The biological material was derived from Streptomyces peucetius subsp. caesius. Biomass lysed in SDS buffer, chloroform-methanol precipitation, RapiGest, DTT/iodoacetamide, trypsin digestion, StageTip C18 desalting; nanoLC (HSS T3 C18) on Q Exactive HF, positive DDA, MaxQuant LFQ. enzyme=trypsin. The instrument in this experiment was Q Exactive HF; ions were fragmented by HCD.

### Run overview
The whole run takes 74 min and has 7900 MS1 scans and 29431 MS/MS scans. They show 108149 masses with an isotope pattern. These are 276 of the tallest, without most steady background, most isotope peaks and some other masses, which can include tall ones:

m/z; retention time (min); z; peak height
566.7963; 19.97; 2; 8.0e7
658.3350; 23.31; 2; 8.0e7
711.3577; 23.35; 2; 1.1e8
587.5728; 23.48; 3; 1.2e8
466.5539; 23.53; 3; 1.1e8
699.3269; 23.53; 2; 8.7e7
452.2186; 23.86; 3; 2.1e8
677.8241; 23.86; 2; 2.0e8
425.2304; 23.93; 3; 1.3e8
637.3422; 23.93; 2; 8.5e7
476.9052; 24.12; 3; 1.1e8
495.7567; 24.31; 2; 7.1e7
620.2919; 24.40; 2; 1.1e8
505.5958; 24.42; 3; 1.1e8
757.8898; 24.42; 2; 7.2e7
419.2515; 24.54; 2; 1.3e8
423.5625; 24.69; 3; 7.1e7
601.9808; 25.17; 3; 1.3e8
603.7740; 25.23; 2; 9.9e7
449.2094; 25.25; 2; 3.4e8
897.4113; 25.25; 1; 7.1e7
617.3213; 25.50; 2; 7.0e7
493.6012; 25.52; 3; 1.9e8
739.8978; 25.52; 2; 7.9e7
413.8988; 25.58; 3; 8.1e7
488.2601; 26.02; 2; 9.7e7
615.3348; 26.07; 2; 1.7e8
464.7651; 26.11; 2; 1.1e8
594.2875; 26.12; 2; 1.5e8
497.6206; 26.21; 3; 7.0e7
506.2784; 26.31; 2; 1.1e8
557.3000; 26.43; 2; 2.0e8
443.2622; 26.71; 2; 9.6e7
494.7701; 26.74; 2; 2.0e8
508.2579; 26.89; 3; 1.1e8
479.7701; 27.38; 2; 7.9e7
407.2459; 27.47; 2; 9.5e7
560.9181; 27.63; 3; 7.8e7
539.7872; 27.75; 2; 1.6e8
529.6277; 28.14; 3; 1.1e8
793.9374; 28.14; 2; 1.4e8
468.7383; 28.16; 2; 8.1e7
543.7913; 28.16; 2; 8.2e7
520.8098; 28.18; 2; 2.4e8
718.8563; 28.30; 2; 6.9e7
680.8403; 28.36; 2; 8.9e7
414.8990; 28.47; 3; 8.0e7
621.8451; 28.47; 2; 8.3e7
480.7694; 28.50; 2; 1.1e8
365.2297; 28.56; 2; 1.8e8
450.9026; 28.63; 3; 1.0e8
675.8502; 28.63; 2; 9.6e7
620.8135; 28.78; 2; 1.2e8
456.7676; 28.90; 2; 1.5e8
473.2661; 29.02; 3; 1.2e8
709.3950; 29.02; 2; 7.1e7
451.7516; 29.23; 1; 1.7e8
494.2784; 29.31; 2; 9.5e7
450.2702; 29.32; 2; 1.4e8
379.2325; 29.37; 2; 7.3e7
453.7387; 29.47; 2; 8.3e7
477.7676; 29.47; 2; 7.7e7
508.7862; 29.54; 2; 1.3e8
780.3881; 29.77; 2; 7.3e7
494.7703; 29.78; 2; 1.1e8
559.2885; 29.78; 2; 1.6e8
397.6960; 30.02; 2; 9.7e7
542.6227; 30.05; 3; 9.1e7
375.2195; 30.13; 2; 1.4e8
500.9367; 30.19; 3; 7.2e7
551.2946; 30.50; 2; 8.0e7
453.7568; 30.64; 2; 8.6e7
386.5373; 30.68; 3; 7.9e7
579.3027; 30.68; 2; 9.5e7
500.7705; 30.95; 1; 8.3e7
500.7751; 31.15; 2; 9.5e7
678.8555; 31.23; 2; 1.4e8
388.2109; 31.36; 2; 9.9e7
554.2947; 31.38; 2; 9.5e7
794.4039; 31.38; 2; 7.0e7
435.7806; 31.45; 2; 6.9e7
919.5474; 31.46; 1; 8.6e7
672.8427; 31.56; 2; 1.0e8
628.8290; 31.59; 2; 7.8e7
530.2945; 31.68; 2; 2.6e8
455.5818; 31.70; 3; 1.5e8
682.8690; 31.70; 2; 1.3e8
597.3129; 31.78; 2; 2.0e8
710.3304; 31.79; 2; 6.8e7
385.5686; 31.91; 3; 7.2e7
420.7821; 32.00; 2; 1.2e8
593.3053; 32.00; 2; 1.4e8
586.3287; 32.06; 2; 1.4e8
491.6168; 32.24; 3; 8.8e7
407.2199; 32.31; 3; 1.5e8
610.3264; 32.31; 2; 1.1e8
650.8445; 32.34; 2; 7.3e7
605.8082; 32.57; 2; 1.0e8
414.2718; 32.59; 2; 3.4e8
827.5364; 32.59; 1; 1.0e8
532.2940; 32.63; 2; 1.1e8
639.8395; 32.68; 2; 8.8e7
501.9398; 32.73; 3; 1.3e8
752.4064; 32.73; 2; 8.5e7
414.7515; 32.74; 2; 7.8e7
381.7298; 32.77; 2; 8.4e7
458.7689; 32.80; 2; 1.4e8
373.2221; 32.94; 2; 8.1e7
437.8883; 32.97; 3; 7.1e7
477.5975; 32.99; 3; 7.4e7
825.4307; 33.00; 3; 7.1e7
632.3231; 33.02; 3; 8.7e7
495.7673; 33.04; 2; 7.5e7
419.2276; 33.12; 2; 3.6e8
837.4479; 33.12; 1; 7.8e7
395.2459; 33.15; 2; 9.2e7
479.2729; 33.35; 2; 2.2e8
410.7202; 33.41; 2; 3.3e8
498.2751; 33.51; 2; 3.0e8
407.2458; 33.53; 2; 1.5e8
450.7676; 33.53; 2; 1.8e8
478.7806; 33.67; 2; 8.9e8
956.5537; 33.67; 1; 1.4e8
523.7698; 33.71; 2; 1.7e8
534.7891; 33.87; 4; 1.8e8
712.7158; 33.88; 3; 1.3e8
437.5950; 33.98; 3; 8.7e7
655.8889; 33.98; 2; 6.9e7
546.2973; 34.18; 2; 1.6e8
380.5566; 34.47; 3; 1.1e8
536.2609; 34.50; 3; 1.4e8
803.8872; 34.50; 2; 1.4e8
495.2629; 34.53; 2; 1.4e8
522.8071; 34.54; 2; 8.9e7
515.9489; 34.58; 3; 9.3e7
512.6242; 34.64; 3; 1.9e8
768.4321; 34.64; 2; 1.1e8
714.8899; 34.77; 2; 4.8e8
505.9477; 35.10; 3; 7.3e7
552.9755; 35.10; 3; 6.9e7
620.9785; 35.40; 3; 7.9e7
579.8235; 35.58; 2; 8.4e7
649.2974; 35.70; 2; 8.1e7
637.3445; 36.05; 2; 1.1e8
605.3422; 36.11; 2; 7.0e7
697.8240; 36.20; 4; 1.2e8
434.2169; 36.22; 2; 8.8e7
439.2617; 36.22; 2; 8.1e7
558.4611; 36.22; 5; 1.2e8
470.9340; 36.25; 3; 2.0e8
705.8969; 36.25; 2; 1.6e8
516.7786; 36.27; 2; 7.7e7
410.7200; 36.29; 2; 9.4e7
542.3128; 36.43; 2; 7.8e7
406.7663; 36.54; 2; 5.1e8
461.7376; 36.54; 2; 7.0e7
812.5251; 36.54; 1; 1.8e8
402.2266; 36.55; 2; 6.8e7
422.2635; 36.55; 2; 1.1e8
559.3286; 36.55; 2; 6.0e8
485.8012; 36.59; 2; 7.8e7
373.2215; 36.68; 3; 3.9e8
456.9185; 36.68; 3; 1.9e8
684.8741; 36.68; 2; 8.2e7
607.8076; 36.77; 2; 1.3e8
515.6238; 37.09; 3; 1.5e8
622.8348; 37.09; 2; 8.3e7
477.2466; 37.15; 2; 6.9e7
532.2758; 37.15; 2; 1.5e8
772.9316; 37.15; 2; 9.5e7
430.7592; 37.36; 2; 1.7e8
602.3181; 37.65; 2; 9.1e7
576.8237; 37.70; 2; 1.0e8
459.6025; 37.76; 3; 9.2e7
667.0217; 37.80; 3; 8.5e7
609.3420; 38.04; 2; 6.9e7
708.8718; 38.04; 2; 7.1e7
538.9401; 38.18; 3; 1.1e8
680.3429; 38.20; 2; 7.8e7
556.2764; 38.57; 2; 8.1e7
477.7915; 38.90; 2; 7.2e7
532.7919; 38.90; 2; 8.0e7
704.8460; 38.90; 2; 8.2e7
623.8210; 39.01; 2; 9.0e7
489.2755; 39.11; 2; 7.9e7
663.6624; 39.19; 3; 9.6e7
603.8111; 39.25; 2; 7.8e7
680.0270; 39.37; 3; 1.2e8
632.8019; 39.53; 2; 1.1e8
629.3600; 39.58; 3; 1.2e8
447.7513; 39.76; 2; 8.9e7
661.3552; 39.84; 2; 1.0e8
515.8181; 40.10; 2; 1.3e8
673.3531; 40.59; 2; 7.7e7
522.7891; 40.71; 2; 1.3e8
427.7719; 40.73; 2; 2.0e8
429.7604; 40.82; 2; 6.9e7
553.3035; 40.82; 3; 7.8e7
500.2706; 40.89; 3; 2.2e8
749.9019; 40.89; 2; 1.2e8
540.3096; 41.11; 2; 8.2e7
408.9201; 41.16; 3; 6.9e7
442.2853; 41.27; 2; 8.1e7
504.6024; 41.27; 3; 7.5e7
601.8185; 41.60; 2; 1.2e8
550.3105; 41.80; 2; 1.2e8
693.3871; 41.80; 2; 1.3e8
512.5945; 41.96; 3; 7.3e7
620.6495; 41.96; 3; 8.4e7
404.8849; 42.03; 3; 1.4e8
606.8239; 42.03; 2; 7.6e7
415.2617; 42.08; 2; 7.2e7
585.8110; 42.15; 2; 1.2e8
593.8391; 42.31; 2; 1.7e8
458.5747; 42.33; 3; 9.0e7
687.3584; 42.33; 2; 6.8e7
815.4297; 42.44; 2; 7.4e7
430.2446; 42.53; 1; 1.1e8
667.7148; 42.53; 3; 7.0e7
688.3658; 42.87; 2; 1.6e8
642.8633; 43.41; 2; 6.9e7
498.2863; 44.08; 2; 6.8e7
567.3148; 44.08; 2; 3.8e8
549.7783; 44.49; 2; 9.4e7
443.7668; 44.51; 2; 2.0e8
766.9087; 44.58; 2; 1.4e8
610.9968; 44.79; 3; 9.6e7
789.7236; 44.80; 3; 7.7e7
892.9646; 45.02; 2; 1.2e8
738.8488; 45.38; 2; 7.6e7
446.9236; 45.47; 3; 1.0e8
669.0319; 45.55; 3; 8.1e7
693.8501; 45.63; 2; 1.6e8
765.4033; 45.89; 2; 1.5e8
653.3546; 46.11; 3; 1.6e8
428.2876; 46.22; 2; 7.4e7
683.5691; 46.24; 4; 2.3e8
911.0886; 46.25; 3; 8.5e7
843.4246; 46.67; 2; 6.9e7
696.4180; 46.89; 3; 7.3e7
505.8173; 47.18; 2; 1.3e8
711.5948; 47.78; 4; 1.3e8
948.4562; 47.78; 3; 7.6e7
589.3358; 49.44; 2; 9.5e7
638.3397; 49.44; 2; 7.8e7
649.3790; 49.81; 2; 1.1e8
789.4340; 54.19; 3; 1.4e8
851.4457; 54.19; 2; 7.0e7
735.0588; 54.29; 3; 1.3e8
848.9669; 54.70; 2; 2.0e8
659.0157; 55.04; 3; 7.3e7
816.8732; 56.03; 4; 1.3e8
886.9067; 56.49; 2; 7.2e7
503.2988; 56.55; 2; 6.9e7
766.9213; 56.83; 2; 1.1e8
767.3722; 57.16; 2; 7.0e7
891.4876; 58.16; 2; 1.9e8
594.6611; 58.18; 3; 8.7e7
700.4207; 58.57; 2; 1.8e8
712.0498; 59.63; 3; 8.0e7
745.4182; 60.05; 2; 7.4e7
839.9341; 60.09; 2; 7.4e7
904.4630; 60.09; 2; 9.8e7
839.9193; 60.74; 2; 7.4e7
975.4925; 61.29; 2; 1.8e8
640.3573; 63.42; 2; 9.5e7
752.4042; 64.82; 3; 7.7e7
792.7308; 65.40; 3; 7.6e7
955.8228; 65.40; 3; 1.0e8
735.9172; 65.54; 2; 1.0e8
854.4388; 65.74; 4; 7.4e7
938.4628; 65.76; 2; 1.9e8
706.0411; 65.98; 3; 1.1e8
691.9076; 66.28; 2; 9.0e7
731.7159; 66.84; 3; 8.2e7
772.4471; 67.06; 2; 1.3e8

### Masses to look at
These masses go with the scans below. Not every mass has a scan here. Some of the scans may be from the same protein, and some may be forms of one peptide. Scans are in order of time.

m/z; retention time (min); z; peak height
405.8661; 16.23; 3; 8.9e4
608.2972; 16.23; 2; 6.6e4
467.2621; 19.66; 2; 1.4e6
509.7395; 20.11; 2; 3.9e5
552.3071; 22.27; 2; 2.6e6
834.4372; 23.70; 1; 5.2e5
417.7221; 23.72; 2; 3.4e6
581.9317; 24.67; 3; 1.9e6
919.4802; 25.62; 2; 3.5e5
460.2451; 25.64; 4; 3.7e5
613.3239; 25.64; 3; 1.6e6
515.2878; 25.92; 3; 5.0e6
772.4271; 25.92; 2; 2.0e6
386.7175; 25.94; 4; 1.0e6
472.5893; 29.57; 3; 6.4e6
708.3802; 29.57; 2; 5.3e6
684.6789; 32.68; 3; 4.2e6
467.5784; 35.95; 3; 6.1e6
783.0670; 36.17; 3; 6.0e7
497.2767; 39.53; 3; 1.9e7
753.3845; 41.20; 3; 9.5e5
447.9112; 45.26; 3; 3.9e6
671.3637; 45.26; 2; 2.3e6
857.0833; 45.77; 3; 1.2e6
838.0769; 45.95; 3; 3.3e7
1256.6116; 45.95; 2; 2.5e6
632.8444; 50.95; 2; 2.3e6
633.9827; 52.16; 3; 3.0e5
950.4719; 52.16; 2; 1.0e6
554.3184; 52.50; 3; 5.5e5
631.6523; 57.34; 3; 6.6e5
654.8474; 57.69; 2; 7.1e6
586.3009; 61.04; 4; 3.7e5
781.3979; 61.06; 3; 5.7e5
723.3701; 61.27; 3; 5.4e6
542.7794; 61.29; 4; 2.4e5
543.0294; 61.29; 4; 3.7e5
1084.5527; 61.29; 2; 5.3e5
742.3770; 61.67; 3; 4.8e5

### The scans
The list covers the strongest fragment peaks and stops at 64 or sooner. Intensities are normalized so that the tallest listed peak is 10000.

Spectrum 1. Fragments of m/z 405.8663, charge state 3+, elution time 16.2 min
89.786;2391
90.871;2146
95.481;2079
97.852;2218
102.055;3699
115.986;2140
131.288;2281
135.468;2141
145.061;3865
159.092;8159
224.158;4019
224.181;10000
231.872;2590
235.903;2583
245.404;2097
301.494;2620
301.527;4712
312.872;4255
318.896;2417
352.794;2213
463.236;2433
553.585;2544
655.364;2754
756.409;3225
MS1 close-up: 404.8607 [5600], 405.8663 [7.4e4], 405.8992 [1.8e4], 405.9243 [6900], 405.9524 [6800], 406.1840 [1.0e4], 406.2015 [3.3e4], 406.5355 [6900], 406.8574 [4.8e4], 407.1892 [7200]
Top hit: SGEWTGHTGKR
Certainty: good
Explained peaks: 159.092 -> Imm-W, 145.061 -> b2, 102.055 -> Imm-E, 756.409 -> y7, 655.364 -> y6, 463.236 -> y8-NH3^2

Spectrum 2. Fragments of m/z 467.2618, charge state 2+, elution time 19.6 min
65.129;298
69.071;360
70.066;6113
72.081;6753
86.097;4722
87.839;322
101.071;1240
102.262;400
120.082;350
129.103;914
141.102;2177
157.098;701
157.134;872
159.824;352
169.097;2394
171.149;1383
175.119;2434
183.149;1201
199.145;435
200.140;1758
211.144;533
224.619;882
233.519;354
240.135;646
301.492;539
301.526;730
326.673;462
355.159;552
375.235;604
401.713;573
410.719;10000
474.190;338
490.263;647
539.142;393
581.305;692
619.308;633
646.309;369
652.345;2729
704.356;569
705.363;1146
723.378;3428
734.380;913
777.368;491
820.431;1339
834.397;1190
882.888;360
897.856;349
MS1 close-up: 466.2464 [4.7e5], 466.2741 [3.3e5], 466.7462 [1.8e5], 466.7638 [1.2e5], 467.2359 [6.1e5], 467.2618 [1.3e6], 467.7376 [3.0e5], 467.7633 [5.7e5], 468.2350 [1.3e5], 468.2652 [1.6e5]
Top hit: IPAADYKR
Certainty: firm
Explained peaks: 410.719 -> y7^2, 70.066 -> Imm-P, 86.097 -> Imm-L/I, 723.378 -> y6, 652.345 -> y5, 175.119 -> y1, 169.097 -> int PA, 141.102 -> int PA-CO, 820.431 -> y7, 183.149 -> a2, 705.363 -> y6-H2O, 581.305 -> y4, 240.135 -> int PAA, 401.713 -> y7-H2O^2, 355.159 -> int PAAD, 211.144 -> b2, 326.673 -> y5^2
Probable second peptide in the scan: VGGTEDSIR, charge 2, m/z 467.24; its peaks: 157.098 -> b2, 375.235 -> y3, 490.263 -> y4, 619.308 -> y5, 834.397 -> y8

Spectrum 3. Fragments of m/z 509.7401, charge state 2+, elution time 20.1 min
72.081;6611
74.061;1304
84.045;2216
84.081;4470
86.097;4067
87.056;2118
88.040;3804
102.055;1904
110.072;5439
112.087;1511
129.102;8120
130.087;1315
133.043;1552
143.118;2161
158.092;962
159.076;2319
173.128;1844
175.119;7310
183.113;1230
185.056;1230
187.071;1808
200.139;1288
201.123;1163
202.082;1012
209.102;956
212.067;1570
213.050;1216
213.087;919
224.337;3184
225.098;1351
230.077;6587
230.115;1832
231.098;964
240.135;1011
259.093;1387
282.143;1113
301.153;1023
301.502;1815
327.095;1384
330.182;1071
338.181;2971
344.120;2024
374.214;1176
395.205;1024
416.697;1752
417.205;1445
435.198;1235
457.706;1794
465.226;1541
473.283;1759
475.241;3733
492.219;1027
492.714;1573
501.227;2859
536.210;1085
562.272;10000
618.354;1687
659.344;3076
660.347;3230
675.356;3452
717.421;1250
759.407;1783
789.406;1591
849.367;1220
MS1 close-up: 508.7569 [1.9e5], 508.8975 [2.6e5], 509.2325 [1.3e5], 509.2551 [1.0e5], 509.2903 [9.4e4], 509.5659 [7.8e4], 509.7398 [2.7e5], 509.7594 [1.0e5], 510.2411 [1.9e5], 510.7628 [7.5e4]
Top hit: DNNLSHYR
Certainty: firm
Explained peaks: 562.272 -> y4, 175.119 -> y1, 230.077 -> b2, 110.072 -> Imm-H, 86.097 -> Imm-L/I, 88.040 -> a1, 475.241 -> y3, 675.356 -> y5, 338.181 -> y2, 501.227 -> precursor-NH3^2, 87.056 -> Imm-N, 344.120 -> b3, 173.128 -> int LS-CO, 789.406 -> y6, 212.067 -> b2-H2O, 112.087 -> Imm-R-NH3, 327.095 -> b3-NH3, 225.098 -> int SH, 183.113 -> int LS-H2O, 213.050 -> b2-NH3, 201.123 -> int LS, 395.205 -> y6^2, 202.082 -> a2, 158.092 -> y1-NH3

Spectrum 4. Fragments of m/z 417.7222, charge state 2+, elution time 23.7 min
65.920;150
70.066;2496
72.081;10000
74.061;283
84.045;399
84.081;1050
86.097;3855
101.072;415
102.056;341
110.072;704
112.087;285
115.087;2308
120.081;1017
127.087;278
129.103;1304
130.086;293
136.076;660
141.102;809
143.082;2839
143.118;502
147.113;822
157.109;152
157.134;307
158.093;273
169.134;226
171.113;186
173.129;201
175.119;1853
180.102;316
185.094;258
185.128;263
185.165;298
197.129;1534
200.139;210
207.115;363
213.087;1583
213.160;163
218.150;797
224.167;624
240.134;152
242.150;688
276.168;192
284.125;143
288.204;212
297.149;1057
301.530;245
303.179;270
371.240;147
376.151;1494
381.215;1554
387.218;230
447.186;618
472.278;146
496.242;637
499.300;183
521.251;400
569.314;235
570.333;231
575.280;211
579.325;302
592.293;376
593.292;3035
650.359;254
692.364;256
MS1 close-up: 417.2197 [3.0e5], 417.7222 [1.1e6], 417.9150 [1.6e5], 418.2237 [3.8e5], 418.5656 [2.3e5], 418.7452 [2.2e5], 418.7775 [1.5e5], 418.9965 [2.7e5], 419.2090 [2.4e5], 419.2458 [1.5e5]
Top hit: AAVPDYAK
Certainty: firm
Explained peaks: 72.081 -> Imm-V, 593.292 -> y5, 143.082 -> b2, 70.066 -> Imm-P, 115.087 -> a2, 213.087 -> int PD, 381.215 -> y3, 197.129 -> int VP, 376.151 -> int PDY, 129.103 -> y1-H2O, 297.149 -> y5^2, 84.081 -> Imm-K-NH3, 147.113 -> y1, 218.150 -> y2, 242.150 -> b3, 136.076 -> Imm-Y, 496.242 -> y4, 447.186 -> int PDYA, 143.118 -> int AV-CO, 130.086 -> y1-NH3, 185.094 -> int PD-CO, 692.364 -> y6, 169.134 -> int VP-CO, 575.280 -> y5-H2O, 200.139 -> y2-H2O, 171.113 -> int AV

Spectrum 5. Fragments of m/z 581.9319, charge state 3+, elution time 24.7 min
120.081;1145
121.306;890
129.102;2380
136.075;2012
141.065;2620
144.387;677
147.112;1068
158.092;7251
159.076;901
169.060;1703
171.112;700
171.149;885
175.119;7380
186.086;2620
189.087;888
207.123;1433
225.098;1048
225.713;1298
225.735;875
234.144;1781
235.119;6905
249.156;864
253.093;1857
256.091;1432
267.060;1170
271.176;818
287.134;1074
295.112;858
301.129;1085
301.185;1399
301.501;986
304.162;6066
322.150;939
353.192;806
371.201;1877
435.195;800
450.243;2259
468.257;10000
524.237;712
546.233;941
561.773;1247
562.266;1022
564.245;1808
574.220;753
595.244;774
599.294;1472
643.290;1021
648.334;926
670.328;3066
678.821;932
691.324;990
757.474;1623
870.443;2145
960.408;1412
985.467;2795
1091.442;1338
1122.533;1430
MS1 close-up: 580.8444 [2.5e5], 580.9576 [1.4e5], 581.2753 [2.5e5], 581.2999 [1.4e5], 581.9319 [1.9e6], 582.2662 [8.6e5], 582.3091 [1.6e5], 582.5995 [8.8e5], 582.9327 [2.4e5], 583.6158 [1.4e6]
Top hit: none found

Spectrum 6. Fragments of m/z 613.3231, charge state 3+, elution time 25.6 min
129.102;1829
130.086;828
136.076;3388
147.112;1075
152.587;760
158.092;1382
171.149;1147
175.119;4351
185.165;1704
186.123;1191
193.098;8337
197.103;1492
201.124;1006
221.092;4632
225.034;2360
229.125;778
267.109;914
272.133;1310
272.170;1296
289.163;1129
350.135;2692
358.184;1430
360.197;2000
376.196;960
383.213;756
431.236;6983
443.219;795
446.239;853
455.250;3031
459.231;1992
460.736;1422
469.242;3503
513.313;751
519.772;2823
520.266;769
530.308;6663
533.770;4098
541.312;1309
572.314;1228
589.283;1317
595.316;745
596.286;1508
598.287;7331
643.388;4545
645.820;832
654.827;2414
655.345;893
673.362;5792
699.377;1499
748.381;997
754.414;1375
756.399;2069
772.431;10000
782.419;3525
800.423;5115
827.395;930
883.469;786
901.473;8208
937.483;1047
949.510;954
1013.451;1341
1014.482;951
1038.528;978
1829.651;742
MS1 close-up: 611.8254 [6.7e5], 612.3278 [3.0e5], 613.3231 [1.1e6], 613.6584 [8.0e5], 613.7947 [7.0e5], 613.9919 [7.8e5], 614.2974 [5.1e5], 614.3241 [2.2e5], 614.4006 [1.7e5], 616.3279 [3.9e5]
Top hit: GRVVETGTHEELVAAGGR
Certainty: firm
Explained peaks: 772.431 -> y8, 901.473 -> y9, 598.287 -> b11^2, 431.236 -> y5, 530.308 -> y6, 800.423 -> b8, 643.388 -> y7, 175.119 -> y1, 533.770 -> b10^2, 782.419 -> b8-H2O, 469.242 -> b9^2, 519.772 -> y10^2, 654.827 -> b12^2, 360.197 -> y4, 699.377 -> b7, 197.103 -> b2-NH3, 460.736 -> b9-NH3^2, 158.092 -> y1-NH3, 754.414 -> y8-H2O, 589.283 -> b11-H2O^2, 272.133 -> y3-NH3, 541.312 -> b5, 289.163 -> y3, 937.483 -> b9, 1038.528 -> y10, 267.109 -> int HE, 645.820 -> b12-H2O^2, 883.469 -> y9-H2O, 513.313 -> a5

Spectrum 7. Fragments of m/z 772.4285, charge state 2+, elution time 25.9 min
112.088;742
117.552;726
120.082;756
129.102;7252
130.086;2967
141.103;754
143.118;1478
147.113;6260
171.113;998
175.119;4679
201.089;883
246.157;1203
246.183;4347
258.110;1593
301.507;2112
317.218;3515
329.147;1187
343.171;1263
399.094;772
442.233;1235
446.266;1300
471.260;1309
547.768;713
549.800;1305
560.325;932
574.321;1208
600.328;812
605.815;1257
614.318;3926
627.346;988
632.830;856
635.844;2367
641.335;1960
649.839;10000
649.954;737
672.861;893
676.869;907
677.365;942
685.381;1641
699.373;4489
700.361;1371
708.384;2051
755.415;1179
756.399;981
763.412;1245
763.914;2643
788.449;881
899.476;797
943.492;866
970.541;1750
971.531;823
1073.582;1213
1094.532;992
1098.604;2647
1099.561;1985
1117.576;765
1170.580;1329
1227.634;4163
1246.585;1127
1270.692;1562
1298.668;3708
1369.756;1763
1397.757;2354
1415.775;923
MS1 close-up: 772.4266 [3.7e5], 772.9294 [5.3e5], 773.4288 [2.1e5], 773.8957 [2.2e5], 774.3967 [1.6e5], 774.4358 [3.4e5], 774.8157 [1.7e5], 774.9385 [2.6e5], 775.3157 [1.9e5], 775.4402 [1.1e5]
Top hit: KAGVDRETIQEAVK
Certainty: firm
Explained peaks: 649.839 -> b12^2, 129.102 -> y1-H2O, 147.113 -> y1, 699.373 -> b13^2, 246.183 -> y2, 1227.634 -> b11, 614.318 -> b11^2, 1298.668 -> b12, 317.218 -> y3, 130.086 -> y1-NH3, 1098.604 -> b10, 763.914 -> precursor-NH3^2, 635.844 -> y11-NH3^2, 1397.757 -> b13, 708.384 -> y13^2, 641.335 -> b12-NH3^2, 970.541 -> b9, 258.110 -> int QE, 143.118 -> int AV-CO, 471.260 -> b5, 549.800 -> b10^2, 446.266 -> y4, 605.815 -> b11-NH3^2, 763.412 -> precursor-H2O^2, 442.233 -> int IQEA, 1073.582 -> y9, 574.321 -> y5, 329.147 -> int QEA, 171.113 -> int AV, 627.346 -> b6, 756.399 -> b7, 1415.775 -> y13, 672.861 -> y12^2, 201.089 -> int EA, 788.449 -> y7, 899.476 -> y8-H2O, 112.088 -> Imm-R-NH3

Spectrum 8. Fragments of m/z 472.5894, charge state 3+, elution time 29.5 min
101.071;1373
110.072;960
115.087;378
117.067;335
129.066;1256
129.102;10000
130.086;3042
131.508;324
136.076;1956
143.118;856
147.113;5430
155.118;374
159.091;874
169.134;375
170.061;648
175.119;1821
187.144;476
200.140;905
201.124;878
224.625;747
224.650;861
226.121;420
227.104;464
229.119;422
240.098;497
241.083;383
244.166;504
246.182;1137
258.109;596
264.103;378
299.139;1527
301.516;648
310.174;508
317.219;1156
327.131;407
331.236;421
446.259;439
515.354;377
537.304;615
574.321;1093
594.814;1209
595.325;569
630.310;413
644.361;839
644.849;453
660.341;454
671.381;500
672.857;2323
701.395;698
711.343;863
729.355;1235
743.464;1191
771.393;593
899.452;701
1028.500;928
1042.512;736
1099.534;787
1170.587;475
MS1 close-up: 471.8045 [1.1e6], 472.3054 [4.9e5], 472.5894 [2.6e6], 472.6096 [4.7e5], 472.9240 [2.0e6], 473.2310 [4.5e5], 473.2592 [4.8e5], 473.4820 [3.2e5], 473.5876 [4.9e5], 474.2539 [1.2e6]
Compared with scan 7, this peptide measures about 128.10 Da lighter. Recurring here: scan 7's y1, y2, y3, y4, y5 and y12^2. Moved by the same mass: that scan's b11 to 1099.534 (b10 here), b12 to 1170.587 (b11 here).
Top hit: AGVDRETIQEAVK
Certainty: firm
Explained peaks: 129.102 -> y1-H2O, 147.113 -> y1, 130.086 -> y1-NH3, 672.857 -> y12^2, 101.071 -> a2, 129.066 -> b2, 729.355 -> b7, 594.814 -> y10^2, 317.219 -> y3, 246.182 -> y2, 574.321 -> y5, 200.140 -> a3, 711.343 -> b7-H2O, 1099.534 -> b10, 537.304 -> y9^2, 1170.587 -> b11, 446.259 -> y4

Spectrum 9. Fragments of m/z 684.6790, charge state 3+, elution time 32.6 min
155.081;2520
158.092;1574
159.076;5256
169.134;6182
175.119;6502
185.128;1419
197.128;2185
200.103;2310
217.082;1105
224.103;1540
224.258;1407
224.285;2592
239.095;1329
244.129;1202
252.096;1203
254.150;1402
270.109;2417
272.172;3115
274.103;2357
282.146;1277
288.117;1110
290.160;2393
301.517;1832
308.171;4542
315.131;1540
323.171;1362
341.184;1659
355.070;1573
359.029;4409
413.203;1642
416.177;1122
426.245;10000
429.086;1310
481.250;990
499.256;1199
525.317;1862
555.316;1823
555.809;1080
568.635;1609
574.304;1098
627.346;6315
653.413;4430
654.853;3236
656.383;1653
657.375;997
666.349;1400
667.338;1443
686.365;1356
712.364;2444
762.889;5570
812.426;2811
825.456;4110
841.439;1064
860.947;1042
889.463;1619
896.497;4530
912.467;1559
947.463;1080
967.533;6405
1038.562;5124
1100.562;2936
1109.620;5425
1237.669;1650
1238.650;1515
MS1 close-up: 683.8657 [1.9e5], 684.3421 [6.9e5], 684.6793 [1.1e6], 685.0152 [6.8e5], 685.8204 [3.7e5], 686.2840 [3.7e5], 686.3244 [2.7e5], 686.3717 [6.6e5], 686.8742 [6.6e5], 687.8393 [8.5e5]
Top hit: SADGPVTDAQAAAAGDKVPGPR isolated at M+1
Certainty: firm
Explained peaks: 426.245 -> y4, 175.119 -> y1, 967.533 -> y10, 169.134 -> int PV-CO, 762.889 -> y16^2, 1109.620 -> y12, 159.076 -> b2, 1038.562 -> y11, 896.497 -> y9, 653.413 -> y6, 825.456 -> y8, 654.853 -> y14^2, 272.172 -> y2, 812.426 -> y17^2, 155.081 -> int GP, 712.364 -> y15^2, 270.109 -> int DGP, 274.103 -> b3, 200.103 -> int AQ, 197.128 -> int PV, 525.317 -> y5, 555.316 -> y12^2, 1237.669 -> y13, 413.203 -> int PVTD, 889.463 -> y19^2, 158.092 -> y1-NH3, 315.131 -> int DAQ, 254.150 -> int GPV, 244.129 -> int DK, 416.177 -> int TDAQ, 288.117 -> int TDA, 217.082 -> int TD, 860.947 -> y18^2

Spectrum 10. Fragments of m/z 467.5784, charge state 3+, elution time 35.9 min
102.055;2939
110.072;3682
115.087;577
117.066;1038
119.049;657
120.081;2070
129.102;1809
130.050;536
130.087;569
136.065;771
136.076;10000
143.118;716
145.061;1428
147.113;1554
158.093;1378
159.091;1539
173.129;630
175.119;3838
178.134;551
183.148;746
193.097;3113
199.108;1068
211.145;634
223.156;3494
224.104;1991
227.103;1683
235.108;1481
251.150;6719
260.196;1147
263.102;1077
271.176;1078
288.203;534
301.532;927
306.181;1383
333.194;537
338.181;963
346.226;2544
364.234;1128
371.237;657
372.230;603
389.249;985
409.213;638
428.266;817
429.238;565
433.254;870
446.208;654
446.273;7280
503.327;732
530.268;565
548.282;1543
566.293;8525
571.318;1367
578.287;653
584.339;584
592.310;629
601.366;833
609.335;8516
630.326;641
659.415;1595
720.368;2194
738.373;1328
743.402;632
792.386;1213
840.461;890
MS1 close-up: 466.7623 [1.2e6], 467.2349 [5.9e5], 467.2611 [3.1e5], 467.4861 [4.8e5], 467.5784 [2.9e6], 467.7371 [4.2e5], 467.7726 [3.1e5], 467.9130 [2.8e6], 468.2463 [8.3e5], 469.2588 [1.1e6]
Top hit: HLLSDPEYGTLR
Certainty: firm
Explained peaks: 136.076 -> Imm-Y, 566.293 -> b5, 609.335 -> y5, 446.273 -> y4, 251.150 -> b2, 175.119 -> y1, 110.072 -> Imm-H, 223.156 -> a2, 102.055 -> Imm-E, 346.226 -> b3-H2O, 720.368 -> y6-H2O, 227.103 -> int PE, 548.282 -> b5-H2O, 158.093 -> y1-NH3, 738.373 -> y6, 792.386 -> b7, 364.234 -> b3, 271.176 -> y2-NH3, 199.108 -> int PE-CO, 389.249 -> y3, 433.254 -> b4-H2O, 428.266 -> y4-H2O, 371.237 -> y3-H2O, 409.213 -> y7-H2O^2, 592.310 -> y5-NH3, 288.203 -> y2

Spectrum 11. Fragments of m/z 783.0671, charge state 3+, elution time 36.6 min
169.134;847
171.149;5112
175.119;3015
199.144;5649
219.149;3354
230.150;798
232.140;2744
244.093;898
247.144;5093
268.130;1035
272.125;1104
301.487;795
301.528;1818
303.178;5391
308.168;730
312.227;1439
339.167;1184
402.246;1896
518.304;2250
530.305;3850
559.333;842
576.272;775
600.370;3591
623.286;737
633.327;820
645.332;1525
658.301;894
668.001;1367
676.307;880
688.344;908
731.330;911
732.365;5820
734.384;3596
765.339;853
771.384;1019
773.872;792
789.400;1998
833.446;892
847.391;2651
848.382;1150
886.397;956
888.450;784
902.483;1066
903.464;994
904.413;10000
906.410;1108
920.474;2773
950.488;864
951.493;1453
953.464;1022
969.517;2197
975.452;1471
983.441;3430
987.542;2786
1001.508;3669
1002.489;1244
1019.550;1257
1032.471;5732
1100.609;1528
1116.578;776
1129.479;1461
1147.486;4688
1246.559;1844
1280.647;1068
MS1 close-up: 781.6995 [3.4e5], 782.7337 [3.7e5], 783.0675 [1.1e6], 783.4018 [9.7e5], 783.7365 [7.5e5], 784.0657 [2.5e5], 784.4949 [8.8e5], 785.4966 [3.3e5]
Top hit: VFVPPNTTGTQADVSVTDASGKR
Certainty: good
Explained peaks: 247.144 -> b2, 1001.508 -> y20^2, 734.384 -> y7, 219.149 -> a2, 175.119 -> y1, 920.474 -> y9, 518.304 -> y5, 668.001 -> y20^3, 1019.550 -> y10, 903.464 -> y9-NH3, 833.446 -> y8, 633.327 -> y6, 1116.578 -> y11-H2O, 308.168 -> y6-H2O^2
Probable second peptide in the scan: VVITKDETTIVDGAGDSDQVAGR, charge 3, m/z 782.73; its peaks: 199.144 -> b2, 232.140 -> y2, 303.178 -> y3, 312.227 -> b3, 402.246 -> y4, 530.305 -> y5, 645.332 -> y6, 732.365 -> y7, 847.391 -> y8, 904.413 -> y9, 975.452 -> y10, 987.542 -> b9, 1032.471 -> y11, 1246.559 -> y13

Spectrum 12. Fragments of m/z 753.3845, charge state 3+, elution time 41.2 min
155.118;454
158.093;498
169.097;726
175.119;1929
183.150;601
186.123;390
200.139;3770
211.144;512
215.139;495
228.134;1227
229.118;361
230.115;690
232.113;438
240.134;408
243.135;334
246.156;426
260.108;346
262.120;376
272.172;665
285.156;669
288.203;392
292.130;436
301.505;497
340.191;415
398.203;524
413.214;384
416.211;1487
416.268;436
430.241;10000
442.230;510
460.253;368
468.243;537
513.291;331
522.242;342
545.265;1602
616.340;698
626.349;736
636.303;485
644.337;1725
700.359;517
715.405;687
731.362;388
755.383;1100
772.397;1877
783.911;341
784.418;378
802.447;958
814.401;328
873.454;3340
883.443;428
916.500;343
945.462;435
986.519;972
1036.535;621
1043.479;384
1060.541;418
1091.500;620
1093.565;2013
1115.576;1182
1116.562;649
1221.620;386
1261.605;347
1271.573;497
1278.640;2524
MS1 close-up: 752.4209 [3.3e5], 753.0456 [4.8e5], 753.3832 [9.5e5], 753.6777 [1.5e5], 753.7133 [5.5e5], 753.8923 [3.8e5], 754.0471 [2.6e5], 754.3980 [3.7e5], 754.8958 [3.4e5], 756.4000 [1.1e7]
Top hit: TGKEPLEQC(cam)VELTQVDPASR isolated at M+1
Certainty: good
Explained peaks: 430.241 -> y4, 200.139 -> int QV-CO, 873.454 -> y8, 175.119 -> y1, 772.397 -> y7, 644.337 -> y6, 545.265 -> y5, 416.211 -> b4, 228.134 -> int QV, 1115.576 -> y10, 755.383 -> b7, 986.519 -> y9, 626.349 -> b6, 169.097 -> int PA, 230.115 -> int TQ, 183.150 -> int PL-CO, 468.243 -> int PLEQ, 398.203 -> b4-H2O, 211.144 -> int PL, 442.230 -> b8^2, 158.093 -> y1-NH3, 1271.573 -> b11, 215.139 -> int LT, 636.303 -> b11^2, 232.113 -> int C(cam)V-CO, 883.443 -> b8, 186.123 -> int GK, 1043.479 -> b9, 413.214 -> y4-NH3, 229.118 -> int VE, 260.108 -> int C(cam)V, 522.242 -> b9^2, 243.135 -> int LE

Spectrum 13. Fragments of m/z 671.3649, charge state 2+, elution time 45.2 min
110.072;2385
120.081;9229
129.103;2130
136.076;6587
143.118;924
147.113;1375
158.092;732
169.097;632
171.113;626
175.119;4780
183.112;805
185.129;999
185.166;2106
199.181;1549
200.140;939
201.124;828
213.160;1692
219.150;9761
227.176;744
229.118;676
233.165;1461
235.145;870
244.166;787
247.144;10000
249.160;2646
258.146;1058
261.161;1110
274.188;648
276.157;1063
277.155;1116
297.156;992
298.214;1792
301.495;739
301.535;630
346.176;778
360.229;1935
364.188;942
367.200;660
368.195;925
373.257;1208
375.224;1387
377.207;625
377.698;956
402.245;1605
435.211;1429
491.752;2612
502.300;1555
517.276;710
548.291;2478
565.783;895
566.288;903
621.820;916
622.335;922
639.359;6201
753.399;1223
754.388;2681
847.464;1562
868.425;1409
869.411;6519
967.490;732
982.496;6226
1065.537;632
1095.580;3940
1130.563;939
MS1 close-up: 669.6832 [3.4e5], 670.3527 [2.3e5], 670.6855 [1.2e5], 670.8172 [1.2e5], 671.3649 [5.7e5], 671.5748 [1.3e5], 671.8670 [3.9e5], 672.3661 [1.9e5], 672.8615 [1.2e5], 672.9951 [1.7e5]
Top hit: VFLLDDHEVVR
Certainty: firm
Explained peaks: 247.144 -> b2, 219.150 -> a2, 120.081 -> Imm-F, 869.411 -> y7, 982.496 -> y8, 639.359 -> y5, 175.119 -> y1, 1095.580 -> y9, 754.388 -> y6, 491.752 -> y8^2, 548.291 -> y9^2, 110.072 -> Imm-H, 360.229 -> b3, 502.300 -> y4, 199.181 -> int LL-CO, 233.165 -> int FL-CO, 435.211 -> y7^2, 373.257 -> y3, 261.161 -> int FL, 377.698 -> y6^2, 622.335 -> y5-NH3, 201.124 -> int LD-CO, 227.176 -> int LL, 158.092 -> y1-NH3, 229.118 -> int LD, 274.188 -> y2

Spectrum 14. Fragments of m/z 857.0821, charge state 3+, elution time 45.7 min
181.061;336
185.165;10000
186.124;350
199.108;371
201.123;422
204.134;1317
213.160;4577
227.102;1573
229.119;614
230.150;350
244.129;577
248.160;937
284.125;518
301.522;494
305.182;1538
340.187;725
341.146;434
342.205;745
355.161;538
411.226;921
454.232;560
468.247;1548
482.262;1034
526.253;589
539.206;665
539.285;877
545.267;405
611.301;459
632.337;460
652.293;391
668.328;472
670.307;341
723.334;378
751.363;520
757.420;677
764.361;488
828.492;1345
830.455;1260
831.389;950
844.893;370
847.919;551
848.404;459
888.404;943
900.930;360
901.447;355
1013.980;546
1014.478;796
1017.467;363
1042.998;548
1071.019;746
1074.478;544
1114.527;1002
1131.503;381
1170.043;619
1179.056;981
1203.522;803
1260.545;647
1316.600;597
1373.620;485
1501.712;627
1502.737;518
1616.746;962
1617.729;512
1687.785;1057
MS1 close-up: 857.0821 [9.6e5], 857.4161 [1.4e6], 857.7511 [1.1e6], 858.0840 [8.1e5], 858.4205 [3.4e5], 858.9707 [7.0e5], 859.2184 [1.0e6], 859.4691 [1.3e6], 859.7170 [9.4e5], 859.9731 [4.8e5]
Top hit: IVESGGPELADKLENEGYEAYTK(cam)
Certainty: fair
Explained peaks: 185.165 -> a2, 213.160 -> b2, 227.102 -> int PE, 468.247 -> y3, 305.182 -> y2, 204.134 -> y1, 1687.785 -> y14, 1114.527 -> y20^2, 1179.056 -> y21^2, 1616.746 -> y13, 831.389 -> y6, 888.404 -> y7, 411.226 -> b4-H2O, 539.285 -> y4, 1014.478 -> y17^2+i, 1071.019 -> y19^2, 342.205 -> b3, 340.187 -> int PEL, 1260.545 -> y10, 1501.712 -> y12, 1170.043 -> y21-H2O^2, 229.119 -> int VE, 526.253 -> int PELAD, 244.129 -> int DK, 1042.998 -> b20-NH3^2, 1013.980 -> y17^2, 751.363 -> y12^2, 284.125 -> int GPE, 1373.620 -> y11, 668.328 -> y5, 341.146 -> int GGPE, 201.123 -> int VE-CO, 1131.503 -> y9, 199.108 -> int PE-CO, 1017.467 -> y8, 900.930 -> y15^2, 186.124 -> y1-H2O

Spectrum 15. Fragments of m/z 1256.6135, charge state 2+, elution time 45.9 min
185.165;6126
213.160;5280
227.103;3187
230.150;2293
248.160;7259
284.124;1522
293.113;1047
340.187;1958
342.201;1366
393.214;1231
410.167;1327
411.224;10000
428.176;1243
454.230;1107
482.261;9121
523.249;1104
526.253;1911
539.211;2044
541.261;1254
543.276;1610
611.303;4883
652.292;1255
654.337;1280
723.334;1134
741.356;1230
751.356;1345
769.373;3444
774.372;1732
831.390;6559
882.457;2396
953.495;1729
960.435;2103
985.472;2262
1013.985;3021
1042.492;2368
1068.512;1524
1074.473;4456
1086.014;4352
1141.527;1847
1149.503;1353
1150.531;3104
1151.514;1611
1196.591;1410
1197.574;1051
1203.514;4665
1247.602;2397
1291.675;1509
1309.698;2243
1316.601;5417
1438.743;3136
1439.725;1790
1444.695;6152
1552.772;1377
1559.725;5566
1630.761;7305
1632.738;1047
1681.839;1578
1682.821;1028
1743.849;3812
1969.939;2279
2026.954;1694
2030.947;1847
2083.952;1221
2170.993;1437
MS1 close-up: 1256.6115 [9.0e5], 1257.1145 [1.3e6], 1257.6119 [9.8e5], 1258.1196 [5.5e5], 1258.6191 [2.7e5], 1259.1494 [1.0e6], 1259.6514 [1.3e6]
Top hit: IVESGGPELADKLENEGYEAYTK
Certainty: firm
Explained peaks: 411.224 -> y3, 482.261 -> y4, 1630.761 -> y14, 248.160 -> y2, 831.390 -> y7, 1444.695 -> y12, 185.165 -> a2, 1559.725 -> y13, 1316.601 -> y11, 213.160 -> b2, 611.303 -> y5, 1203.514 -> y10, 1074.473 -> y9, 1086.014 -> y20^2, 1743.849 -> y15, 769.373 -> b8, 227.103 -> int PE, 1438.743 -> b14, 1150.531 -> y21^2, 1013.985 -> y18^2, 1247.602 -> precursor-H2O^2, 882.457 -> b9, 1042.492 -> y19^2, 230.150 -> y2-H2O, 1969.939 -> y17, 985.472 -> y17^2, 1309.698 -> b13, 960.435 -> y8, 340.187 -> int PEL, 526.253 -> int PELAD, 1141.527 -> y21-H2O^2, 2030.947 -> b19, 774.372 -> y6, 953.495 -> b10, 2026.954 -> y18, 543.276 -> b6, 1681.839 -> b16, 1068.512 -> b11, 284.124 -> int GPE, 2170.993 -> y20, 1552.772 -> b15, 342.201 -> b3, 751.356 -> b8-H2O, 393.214 -> y3-H2O, 293.113 -> int YE

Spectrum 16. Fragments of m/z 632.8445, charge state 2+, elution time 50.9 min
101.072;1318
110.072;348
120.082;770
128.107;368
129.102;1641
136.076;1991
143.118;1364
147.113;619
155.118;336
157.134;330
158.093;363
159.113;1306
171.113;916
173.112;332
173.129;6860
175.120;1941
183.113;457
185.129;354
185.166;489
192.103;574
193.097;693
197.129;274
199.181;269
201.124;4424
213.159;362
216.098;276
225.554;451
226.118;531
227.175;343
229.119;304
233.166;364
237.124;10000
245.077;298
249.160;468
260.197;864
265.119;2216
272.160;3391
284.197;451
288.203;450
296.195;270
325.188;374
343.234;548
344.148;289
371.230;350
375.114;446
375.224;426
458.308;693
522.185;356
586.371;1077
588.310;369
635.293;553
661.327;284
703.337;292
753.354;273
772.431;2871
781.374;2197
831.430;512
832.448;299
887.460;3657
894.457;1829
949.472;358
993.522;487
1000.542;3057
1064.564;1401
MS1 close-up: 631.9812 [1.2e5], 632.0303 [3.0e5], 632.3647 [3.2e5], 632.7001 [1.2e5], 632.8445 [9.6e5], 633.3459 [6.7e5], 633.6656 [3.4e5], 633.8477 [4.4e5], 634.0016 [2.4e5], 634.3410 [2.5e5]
Top hit: no peptide assigned

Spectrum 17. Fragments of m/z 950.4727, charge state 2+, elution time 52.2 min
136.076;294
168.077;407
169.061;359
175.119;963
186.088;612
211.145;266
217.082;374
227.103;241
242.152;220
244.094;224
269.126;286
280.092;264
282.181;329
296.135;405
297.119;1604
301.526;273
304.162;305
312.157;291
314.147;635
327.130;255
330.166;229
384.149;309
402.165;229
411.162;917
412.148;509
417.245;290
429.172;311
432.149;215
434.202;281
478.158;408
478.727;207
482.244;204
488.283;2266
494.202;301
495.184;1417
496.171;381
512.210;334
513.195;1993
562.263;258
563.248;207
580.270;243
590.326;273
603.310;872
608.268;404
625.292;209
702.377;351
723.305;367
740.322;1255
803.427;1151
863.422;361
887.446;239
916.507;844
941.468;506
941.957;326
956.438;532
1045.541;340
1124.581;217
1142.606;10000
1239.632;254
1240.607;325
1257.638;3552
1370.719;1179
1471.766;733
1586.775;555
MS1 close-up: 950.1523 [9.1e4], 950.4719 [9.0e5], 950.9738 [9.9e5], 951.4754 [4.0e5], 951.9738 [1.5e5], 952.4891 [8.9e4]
Top hit: QGQDTIDPELTVDALER
Certainty: firm
Explained peaks: 1142.606 -> y10, 1257.638 -> y11, 488.283 -> y4, 513.195 -> b5-NH3, 297.119 -> b3-NH3, 740.322 -> b7-H2O, 1370.719 -> y12, 803.427 -> y7, 175.119 -> y1, 411.162 -> b4-H2O, 603.310 -> y5, 916.507 -> y8, 1471.766 -> y13, 314.147 -> b3, 186.088 -> b2, 412.148 -> b4-NH3, 941.468 -> precursor-H2O^2, 168.077 -> b2-H2O, 296.135 -> b3-H2O, 217.082 -> int DT, 169.061 -> b2-NH3, 702.377 -> y6, 512.210 -> b5-H2O, 941.957 -> precursor-NH3^2, 1240.607 -> y11-NH3, 429.172 -> b4, 304.162 -> y2, 312.157 -> int DTI-H2O, 417.245 -> y3, 1239.632 -> y11-H2O, 227.103 -> int PE, 330.166 -> int DTI, 402.165 -> int GQDT, 244.094 -> int QD, 625.292 -> b6-H2O

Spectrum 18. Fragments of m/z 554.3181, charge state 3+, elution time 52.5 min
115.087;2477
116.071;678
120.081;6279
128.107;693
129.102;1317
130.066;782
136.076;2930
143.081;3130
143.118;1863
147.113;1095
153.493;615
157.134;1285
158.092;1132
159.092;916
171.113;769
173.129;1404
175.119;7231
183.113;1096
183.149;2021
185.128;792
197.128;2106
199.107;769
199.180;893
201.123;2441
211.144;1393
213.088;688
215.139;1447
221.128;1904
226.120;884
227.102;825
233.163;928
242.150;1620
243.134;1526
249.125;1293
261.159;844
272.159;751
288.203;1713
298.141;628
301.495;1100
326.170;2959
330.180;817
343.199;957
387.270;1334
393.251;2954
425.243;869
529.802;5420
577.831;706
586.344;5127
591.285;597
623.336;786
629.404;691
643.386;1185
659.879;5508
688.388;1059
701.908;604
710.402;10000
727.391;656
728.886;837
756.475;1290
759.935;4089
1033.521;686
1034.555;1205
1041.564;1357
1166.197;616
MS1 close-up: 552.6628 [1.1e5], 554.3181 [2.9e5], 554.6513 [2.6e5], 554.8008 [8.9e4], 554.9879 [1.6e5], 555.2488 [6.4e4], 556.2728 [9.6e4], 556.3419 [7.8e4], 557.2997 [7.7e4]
Top hit: AAVTFLGTDRIEVLR
Certainty: firm
Explained peaks: 710.402 -> y12^2, 175.119 -> y1, 120.081 -> Imm-F, 659.879 -> y11^2, 529.802 -> y9^2, 586.344 -> y10^2, 759.935 -> y13^2, 143.081 -> b2, 393.251 -> y6^2, 115.087 -> a2, 201.123 -> int VT, 221.128 -> int TF-CO, 143.118 -> int AV-CO, 288.203 -> y2, 242.150 -> b3, 243.134 -> int IE, 215.139 -> int IE-CO, 173.129 -> int VT-CO, 1041.564 -> y9-NH3, 387.270 -> y3, 249.125 -> int TF, 158.092 -> y1-NH3, 183.113 -> int VT-H2O, 343.199 -> b4, 233.163 -> int FL-CO, 261.159 -> int FL, 171.113 -> int AV, 272.159 -> int AVT, 577.831 -> y10-NH3^2, 629.404 -> y5

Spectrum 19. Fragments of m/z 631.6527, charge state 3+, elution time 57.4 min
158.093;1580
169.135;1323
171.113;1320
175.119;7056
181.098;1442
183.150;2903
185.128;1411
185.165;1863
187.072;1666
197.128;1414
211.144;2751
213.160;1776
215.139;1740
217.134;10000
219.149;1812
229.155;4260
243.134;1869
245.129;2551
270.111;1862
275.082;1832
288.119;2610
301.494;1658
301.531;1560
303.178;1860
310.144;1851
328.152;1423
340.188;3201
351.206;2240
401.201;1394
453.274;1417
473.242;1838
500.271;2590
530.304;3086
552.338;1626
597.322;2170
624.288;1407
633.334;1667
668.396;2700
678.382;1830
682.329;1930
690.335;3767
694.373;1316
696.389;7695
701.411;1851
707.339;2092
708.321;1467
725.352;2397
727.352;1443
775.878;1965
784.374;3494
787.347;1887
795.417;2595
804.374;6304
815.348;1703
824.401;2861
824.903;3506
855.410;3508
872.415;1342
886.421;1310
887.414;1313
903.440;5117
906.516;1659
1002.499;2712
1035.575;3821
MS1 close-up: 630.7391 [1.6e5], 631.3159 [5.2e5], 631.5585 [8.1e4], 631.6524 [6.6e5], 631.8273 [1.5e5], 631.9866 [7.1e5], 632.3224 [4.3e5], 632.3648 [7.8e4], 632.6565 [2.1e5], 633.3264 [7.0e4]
Top hit: none found

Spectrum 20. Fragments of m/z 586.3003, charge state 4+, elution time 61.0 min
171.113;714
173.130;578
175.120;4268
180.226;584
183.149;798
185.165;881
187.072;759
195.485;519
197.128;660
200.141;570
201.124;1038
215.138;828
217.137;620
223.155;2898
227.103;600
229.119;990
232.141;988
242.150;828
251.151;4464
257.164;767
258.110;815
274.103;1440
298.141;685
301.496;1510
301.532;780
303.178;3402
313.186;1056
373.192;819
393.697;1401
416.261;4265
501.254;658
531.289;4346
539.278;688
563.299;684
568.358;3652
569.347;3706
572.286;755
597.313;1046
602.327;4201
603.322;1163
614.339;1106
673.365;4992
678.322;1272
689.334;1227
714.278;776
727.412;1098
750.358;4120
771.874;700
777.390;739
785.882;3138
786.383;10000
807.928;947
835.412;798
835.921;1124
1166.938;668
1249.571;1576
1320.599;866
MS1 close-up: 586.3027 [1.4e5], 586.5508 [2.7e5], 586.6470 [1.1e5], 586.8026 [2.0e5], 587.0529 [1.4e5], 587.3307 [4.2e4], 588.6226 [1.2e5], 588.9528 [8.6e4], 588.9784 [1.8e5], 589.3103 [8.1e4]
Top hit: HLGYESEAVRIEDAVAADLAGR
Certainty: good
Explained peaks: 673.365 -> y7, 251.151 -> b2, 531.289 -> y5, 175.120 -> y1, 416.261 -> y4, 602.327 -> y6, 750.358 -> b13^2, 303.178 -> y3, 785.882 -> b14^2, 223.155 -> a2, 313.186 -> int AVAA, 201.124 -> int DL-CO, 229.119 -> int DL, 232.141 -> y2, 242.150 -> int AVA, 258.110 -> int AAD, 835.412 -> b15^2, 187.072 -> int DA, 171.113 -> int LG

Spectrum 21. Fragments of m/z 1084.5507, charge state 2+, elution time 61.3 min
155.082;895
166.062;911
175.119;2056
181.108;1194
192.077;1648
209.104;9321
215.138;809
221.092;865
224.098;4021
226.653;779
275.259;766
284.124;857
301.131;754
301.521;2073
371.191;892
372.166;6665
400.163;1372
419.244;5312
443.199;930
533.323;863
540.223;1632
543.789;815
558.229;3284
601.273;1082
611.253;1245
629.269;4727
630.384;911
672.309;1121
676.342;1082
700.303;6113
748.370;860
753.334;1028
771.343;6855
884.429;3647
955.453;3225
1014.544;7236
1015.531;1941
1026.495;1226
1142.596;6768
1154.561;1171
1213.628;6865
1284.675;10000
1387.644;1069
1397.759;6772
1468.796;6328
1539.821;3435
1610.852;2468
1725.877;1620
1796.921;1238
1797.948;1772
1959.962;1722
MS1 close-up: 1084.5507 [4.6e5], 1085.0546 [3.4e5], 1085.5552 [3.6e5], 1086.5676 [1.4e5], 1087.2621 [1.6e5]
Top hit: AHYADAAALAAGAPQLAADMLR
Certainty: firm
Explained peaks: 1284.675 -> y13, 209.104 -> b2, 1014.544 -> y9, 1213.628 -> y12, 771.343 -> b8, 1397.759 -> y14, 1142.596 -> y11, 372.166 -> b3, 1468.796 -> y15, 700.303 -> b7, 419.244 -> y3, 629.269 -> b6, 884.429 -> b9, 1539.821 -> y16, 558.229 -> b5, 955.453 -> b10, 1610.852 -> y17, 175.119 -> y1, 1959.962 -> y20, 540.223 -> b5-H2O, 1725.877 -> y18, 611.253 -> b6-H2O, 1796.921 -> y19, 1026.495 -> b11, 181.108 -> a2, 1154.561 -> b13, 672.309 -> a7, 601.273 -> a6, 676.342 -> y6, 753.334 -> b8-H2O, 443.199 -> b4, 371.191 -> int LAAD, 301.131 -> int HY

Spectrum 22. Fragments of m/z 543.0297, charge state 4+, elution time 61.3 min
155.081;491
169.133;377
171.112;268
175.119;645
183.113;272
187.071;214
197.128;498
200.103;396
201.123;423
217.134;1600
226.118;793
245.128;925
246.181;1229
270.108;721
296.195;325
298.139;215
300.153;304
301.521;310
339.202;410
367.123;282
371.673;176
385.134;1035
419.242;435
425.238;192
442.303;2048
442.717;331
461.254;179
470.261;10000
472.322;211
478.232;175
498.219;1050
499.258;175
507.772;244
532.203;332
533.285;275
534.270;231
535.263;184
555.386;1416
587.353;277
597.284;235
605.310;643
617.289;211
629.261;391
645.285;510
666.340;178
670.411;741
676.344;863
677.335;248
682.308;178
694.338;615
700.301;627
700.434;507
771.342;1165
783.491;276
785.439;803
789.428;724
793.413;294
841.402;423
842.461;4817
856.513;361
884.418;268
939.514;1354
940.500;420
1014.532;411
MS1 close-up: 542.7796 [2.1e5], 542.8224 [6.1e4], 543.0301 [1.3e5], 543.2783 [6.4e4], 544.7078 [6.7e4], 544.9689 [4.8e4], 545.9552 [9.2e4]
Top hit: AHYADAAALAAGAPQLAADMLR isolated at M+1
Certainty: firm
Explained peaks: 771.342 -> b8, 676.344 -> y6, 789.428 -> y7, 175.119 -> y1, 605.310 -> y5, 700.301 -> b7, 419.242 -> y3, 1014.532 -> y9, 629.261 -> b6, 442.717 -> b9^2, 884.418 -> b9, 507.772 -> y9^2, 534.270 -> y4, 499.258 -> y9-NH3^2, 478.232 -> b10^2

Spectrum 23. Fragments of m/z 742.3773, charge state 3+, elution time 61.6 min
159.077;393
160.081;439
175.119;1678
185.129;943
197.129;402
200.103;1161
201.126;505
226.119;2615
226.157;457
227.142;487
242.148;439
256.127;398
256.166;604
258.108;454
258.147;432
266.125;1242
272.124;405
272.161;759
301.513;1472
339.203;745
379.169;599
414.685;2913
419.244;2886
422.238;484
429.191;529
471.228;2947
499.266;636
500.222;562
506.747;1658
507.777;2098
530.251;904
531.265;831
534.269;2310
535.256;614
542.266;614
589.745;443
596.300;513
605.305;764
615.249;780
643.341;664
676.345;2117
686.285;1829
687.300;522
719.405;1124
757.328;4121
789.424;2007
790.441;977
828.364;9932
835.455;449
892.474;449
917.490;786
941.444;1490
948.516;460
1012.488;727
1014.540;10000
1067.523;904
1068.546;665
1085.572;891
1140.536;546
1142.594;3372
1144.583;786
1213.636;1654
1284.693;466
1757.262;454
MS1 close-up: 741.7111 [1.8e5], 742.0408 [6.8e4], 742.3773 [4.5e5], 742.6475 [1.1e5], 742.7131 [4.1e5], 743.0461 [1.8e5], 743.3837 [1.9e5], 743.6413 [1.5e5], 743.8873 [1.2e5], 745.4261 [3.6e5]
Relative to scan 21, this peptide measures about 57.02 Da heavier. The peaks in common include that scan's y1, y3, y6, y9, y11, y12 and y13. Shifted by that mass: that scan's b2 to 266.125, b3 to 429.191, b4 to 500.222, b5 to 615.249, b6 to 686.285.
Top hit: (cam)-AHYADAAALAAGAPQLAADMLR
Certainty: fair
Next best: AH(cam)YADAAALAAGAPQLAADMLR, speculative
Explained peaks for the first candidate: 1014.540 -> y9, 828.364 -> b8, 757.328 -> b7, 1142.594 -> y11, 471.228 -> b9^2, 414.685 -> b8^2, 419.244 -> y3, 226.119 -> int PQ, 534.269 -> y4, 676.345 -> y6, 507.777 -> y9^2, 789.424 -> y7, 686.285 -> b6, 175.119 -> y1, 506.747 -> b10^2, 1213.636 -> y12, 941.444 -> b9, 266.125 -> b2, 200.103 -> int AAG, 185.129 -> int AL, 1085.572 -> y10, 917.490 -> y8, 615.249 -> b5, 605.305 -> y5, 339.203 -> int PQL, 1012.488 -> b10, 1068.546 -> y10-NH3, 499.266 -> y9-NH3^2, 542.266 -> b11^2, 256.166 -> int AAL, 379.169 -> b7^2, 500.222 -> b4, 1140.536 -> b12, 429.191 -> b3, 596.300 -> int PQLAAD, 1284.693 -> y13, 258.108 -> int ADA, 242.148 -> int QL

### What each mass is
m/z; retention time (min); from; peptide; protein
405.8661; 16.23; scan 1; SGEWTGHTGKR; -
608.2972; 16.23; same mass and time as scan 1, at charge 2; SGEWTGHTGKR; -
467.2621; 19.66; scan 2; IPAADYKR; -
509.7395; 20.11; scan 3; DNNLSHYR; Phosphatase (A0ABY6I907)
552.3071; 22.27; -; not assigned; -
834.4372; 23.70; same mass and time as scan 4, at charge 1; AAVPDYAK; ahpD
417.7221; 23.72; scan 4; AAVPDYAK; ahpD
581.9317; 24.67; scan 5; not assigned; -
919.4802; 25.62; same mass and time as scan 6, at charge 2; GRVVETGTHEELVAAGGR; -
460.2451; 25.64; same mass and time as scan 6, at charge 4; GRVVETGTHEELVAAGGR; -
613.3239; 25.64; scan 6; GRVVETGTHEELVAAGGR; -
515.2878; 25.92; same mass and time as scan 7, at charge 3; KAGVDRETIQEAVK; ahpD
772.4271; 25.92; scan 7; KAGVDRETIQEAVK; ahpD
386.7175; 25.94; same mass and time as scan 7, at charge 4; KAGVDRETIQEAVK; ahpD
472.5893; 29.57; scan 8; AGVDRETIQEAVK; ahpD
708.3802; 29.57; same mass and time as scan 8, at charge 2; AGVDRETIQEAVK; ahpD
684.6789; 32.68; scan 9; SADGPVTDAQAAAAGDKVPGPR isolated at M+1; -
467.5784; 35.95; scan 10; HLLSDPEYGTLR; ahpD
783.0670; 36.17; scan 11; VFVPPNTTGTQADVSVTDASGKR; -
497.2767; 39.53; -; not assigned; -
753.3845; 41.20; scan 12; TGKEPLEQC(cam)VELTQVDPASR isolated at M+1; -
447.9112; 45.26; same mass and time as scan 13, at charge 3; VFLLDDHEVVR; -
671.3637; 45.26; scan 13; VFLLDDHEVVR; -
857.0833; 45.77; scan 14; IVESGGPELADKLENEGYEAYTK(cam) (uncertain); -
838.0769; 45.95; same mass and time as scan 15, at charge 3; IVESGGPELADKLENEGYEAYTK; -
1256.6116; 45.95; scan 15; IVESGGPELADKLENEGYEAYTK; -
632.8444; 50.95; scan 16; not assigned; -
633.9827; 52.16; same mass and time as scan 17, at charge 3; QGQDTIDPELTVDALER; Phosphatase (A0ABY6I907)
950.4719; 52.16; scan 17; QGQDTIDPELTVDALER; Phosphatase (A0ABY6I907)
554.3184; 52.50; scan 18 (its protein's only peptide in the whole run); AAVTFLGTDRIEVLR; Suppressor of fused domain protein (A0ABY6IEU2) (rests on one peptide)
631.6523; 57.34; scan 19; not assigned; -
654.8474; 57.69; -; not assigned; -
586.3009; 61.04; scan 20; HLGYESEAVRIEDAVAADLAGR; -
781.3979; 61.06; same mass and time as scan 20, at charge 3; HLGYESEAVRIEDAVAADLAGR; -
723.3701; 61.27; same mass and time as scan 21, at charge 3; AHYADAAALAAGAPQLAADMLR; -
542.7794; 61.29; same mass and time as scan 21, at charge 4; AHYADAAALAAGAPQLAADMLR; -
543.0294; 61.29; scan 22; AHYADAAALAAGAPQLAADMLR isolated at M+1; -
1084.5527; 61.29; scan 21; AHYADAAALAAGAPQLAADMLR; -
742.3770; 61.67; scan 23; (cam)-AHYADAAALAAGAPQLAADMLR (uncertain); -

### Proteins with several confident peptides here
- Scans 3 and 17: 2 peptides of Phosphatase (OGH68_12635, A0ABY6I907). These scans cover residues 27-34 and 77-93 of its 261 residues.
- Scans 4, 7, 8 and 10: 4 peptides of Alkyl hydroperoxide reductase AhpD (ahpD, A0ABY6IEJ6). These scans cover residues 8-15, 89-100 and 144-157 of its 177 residues.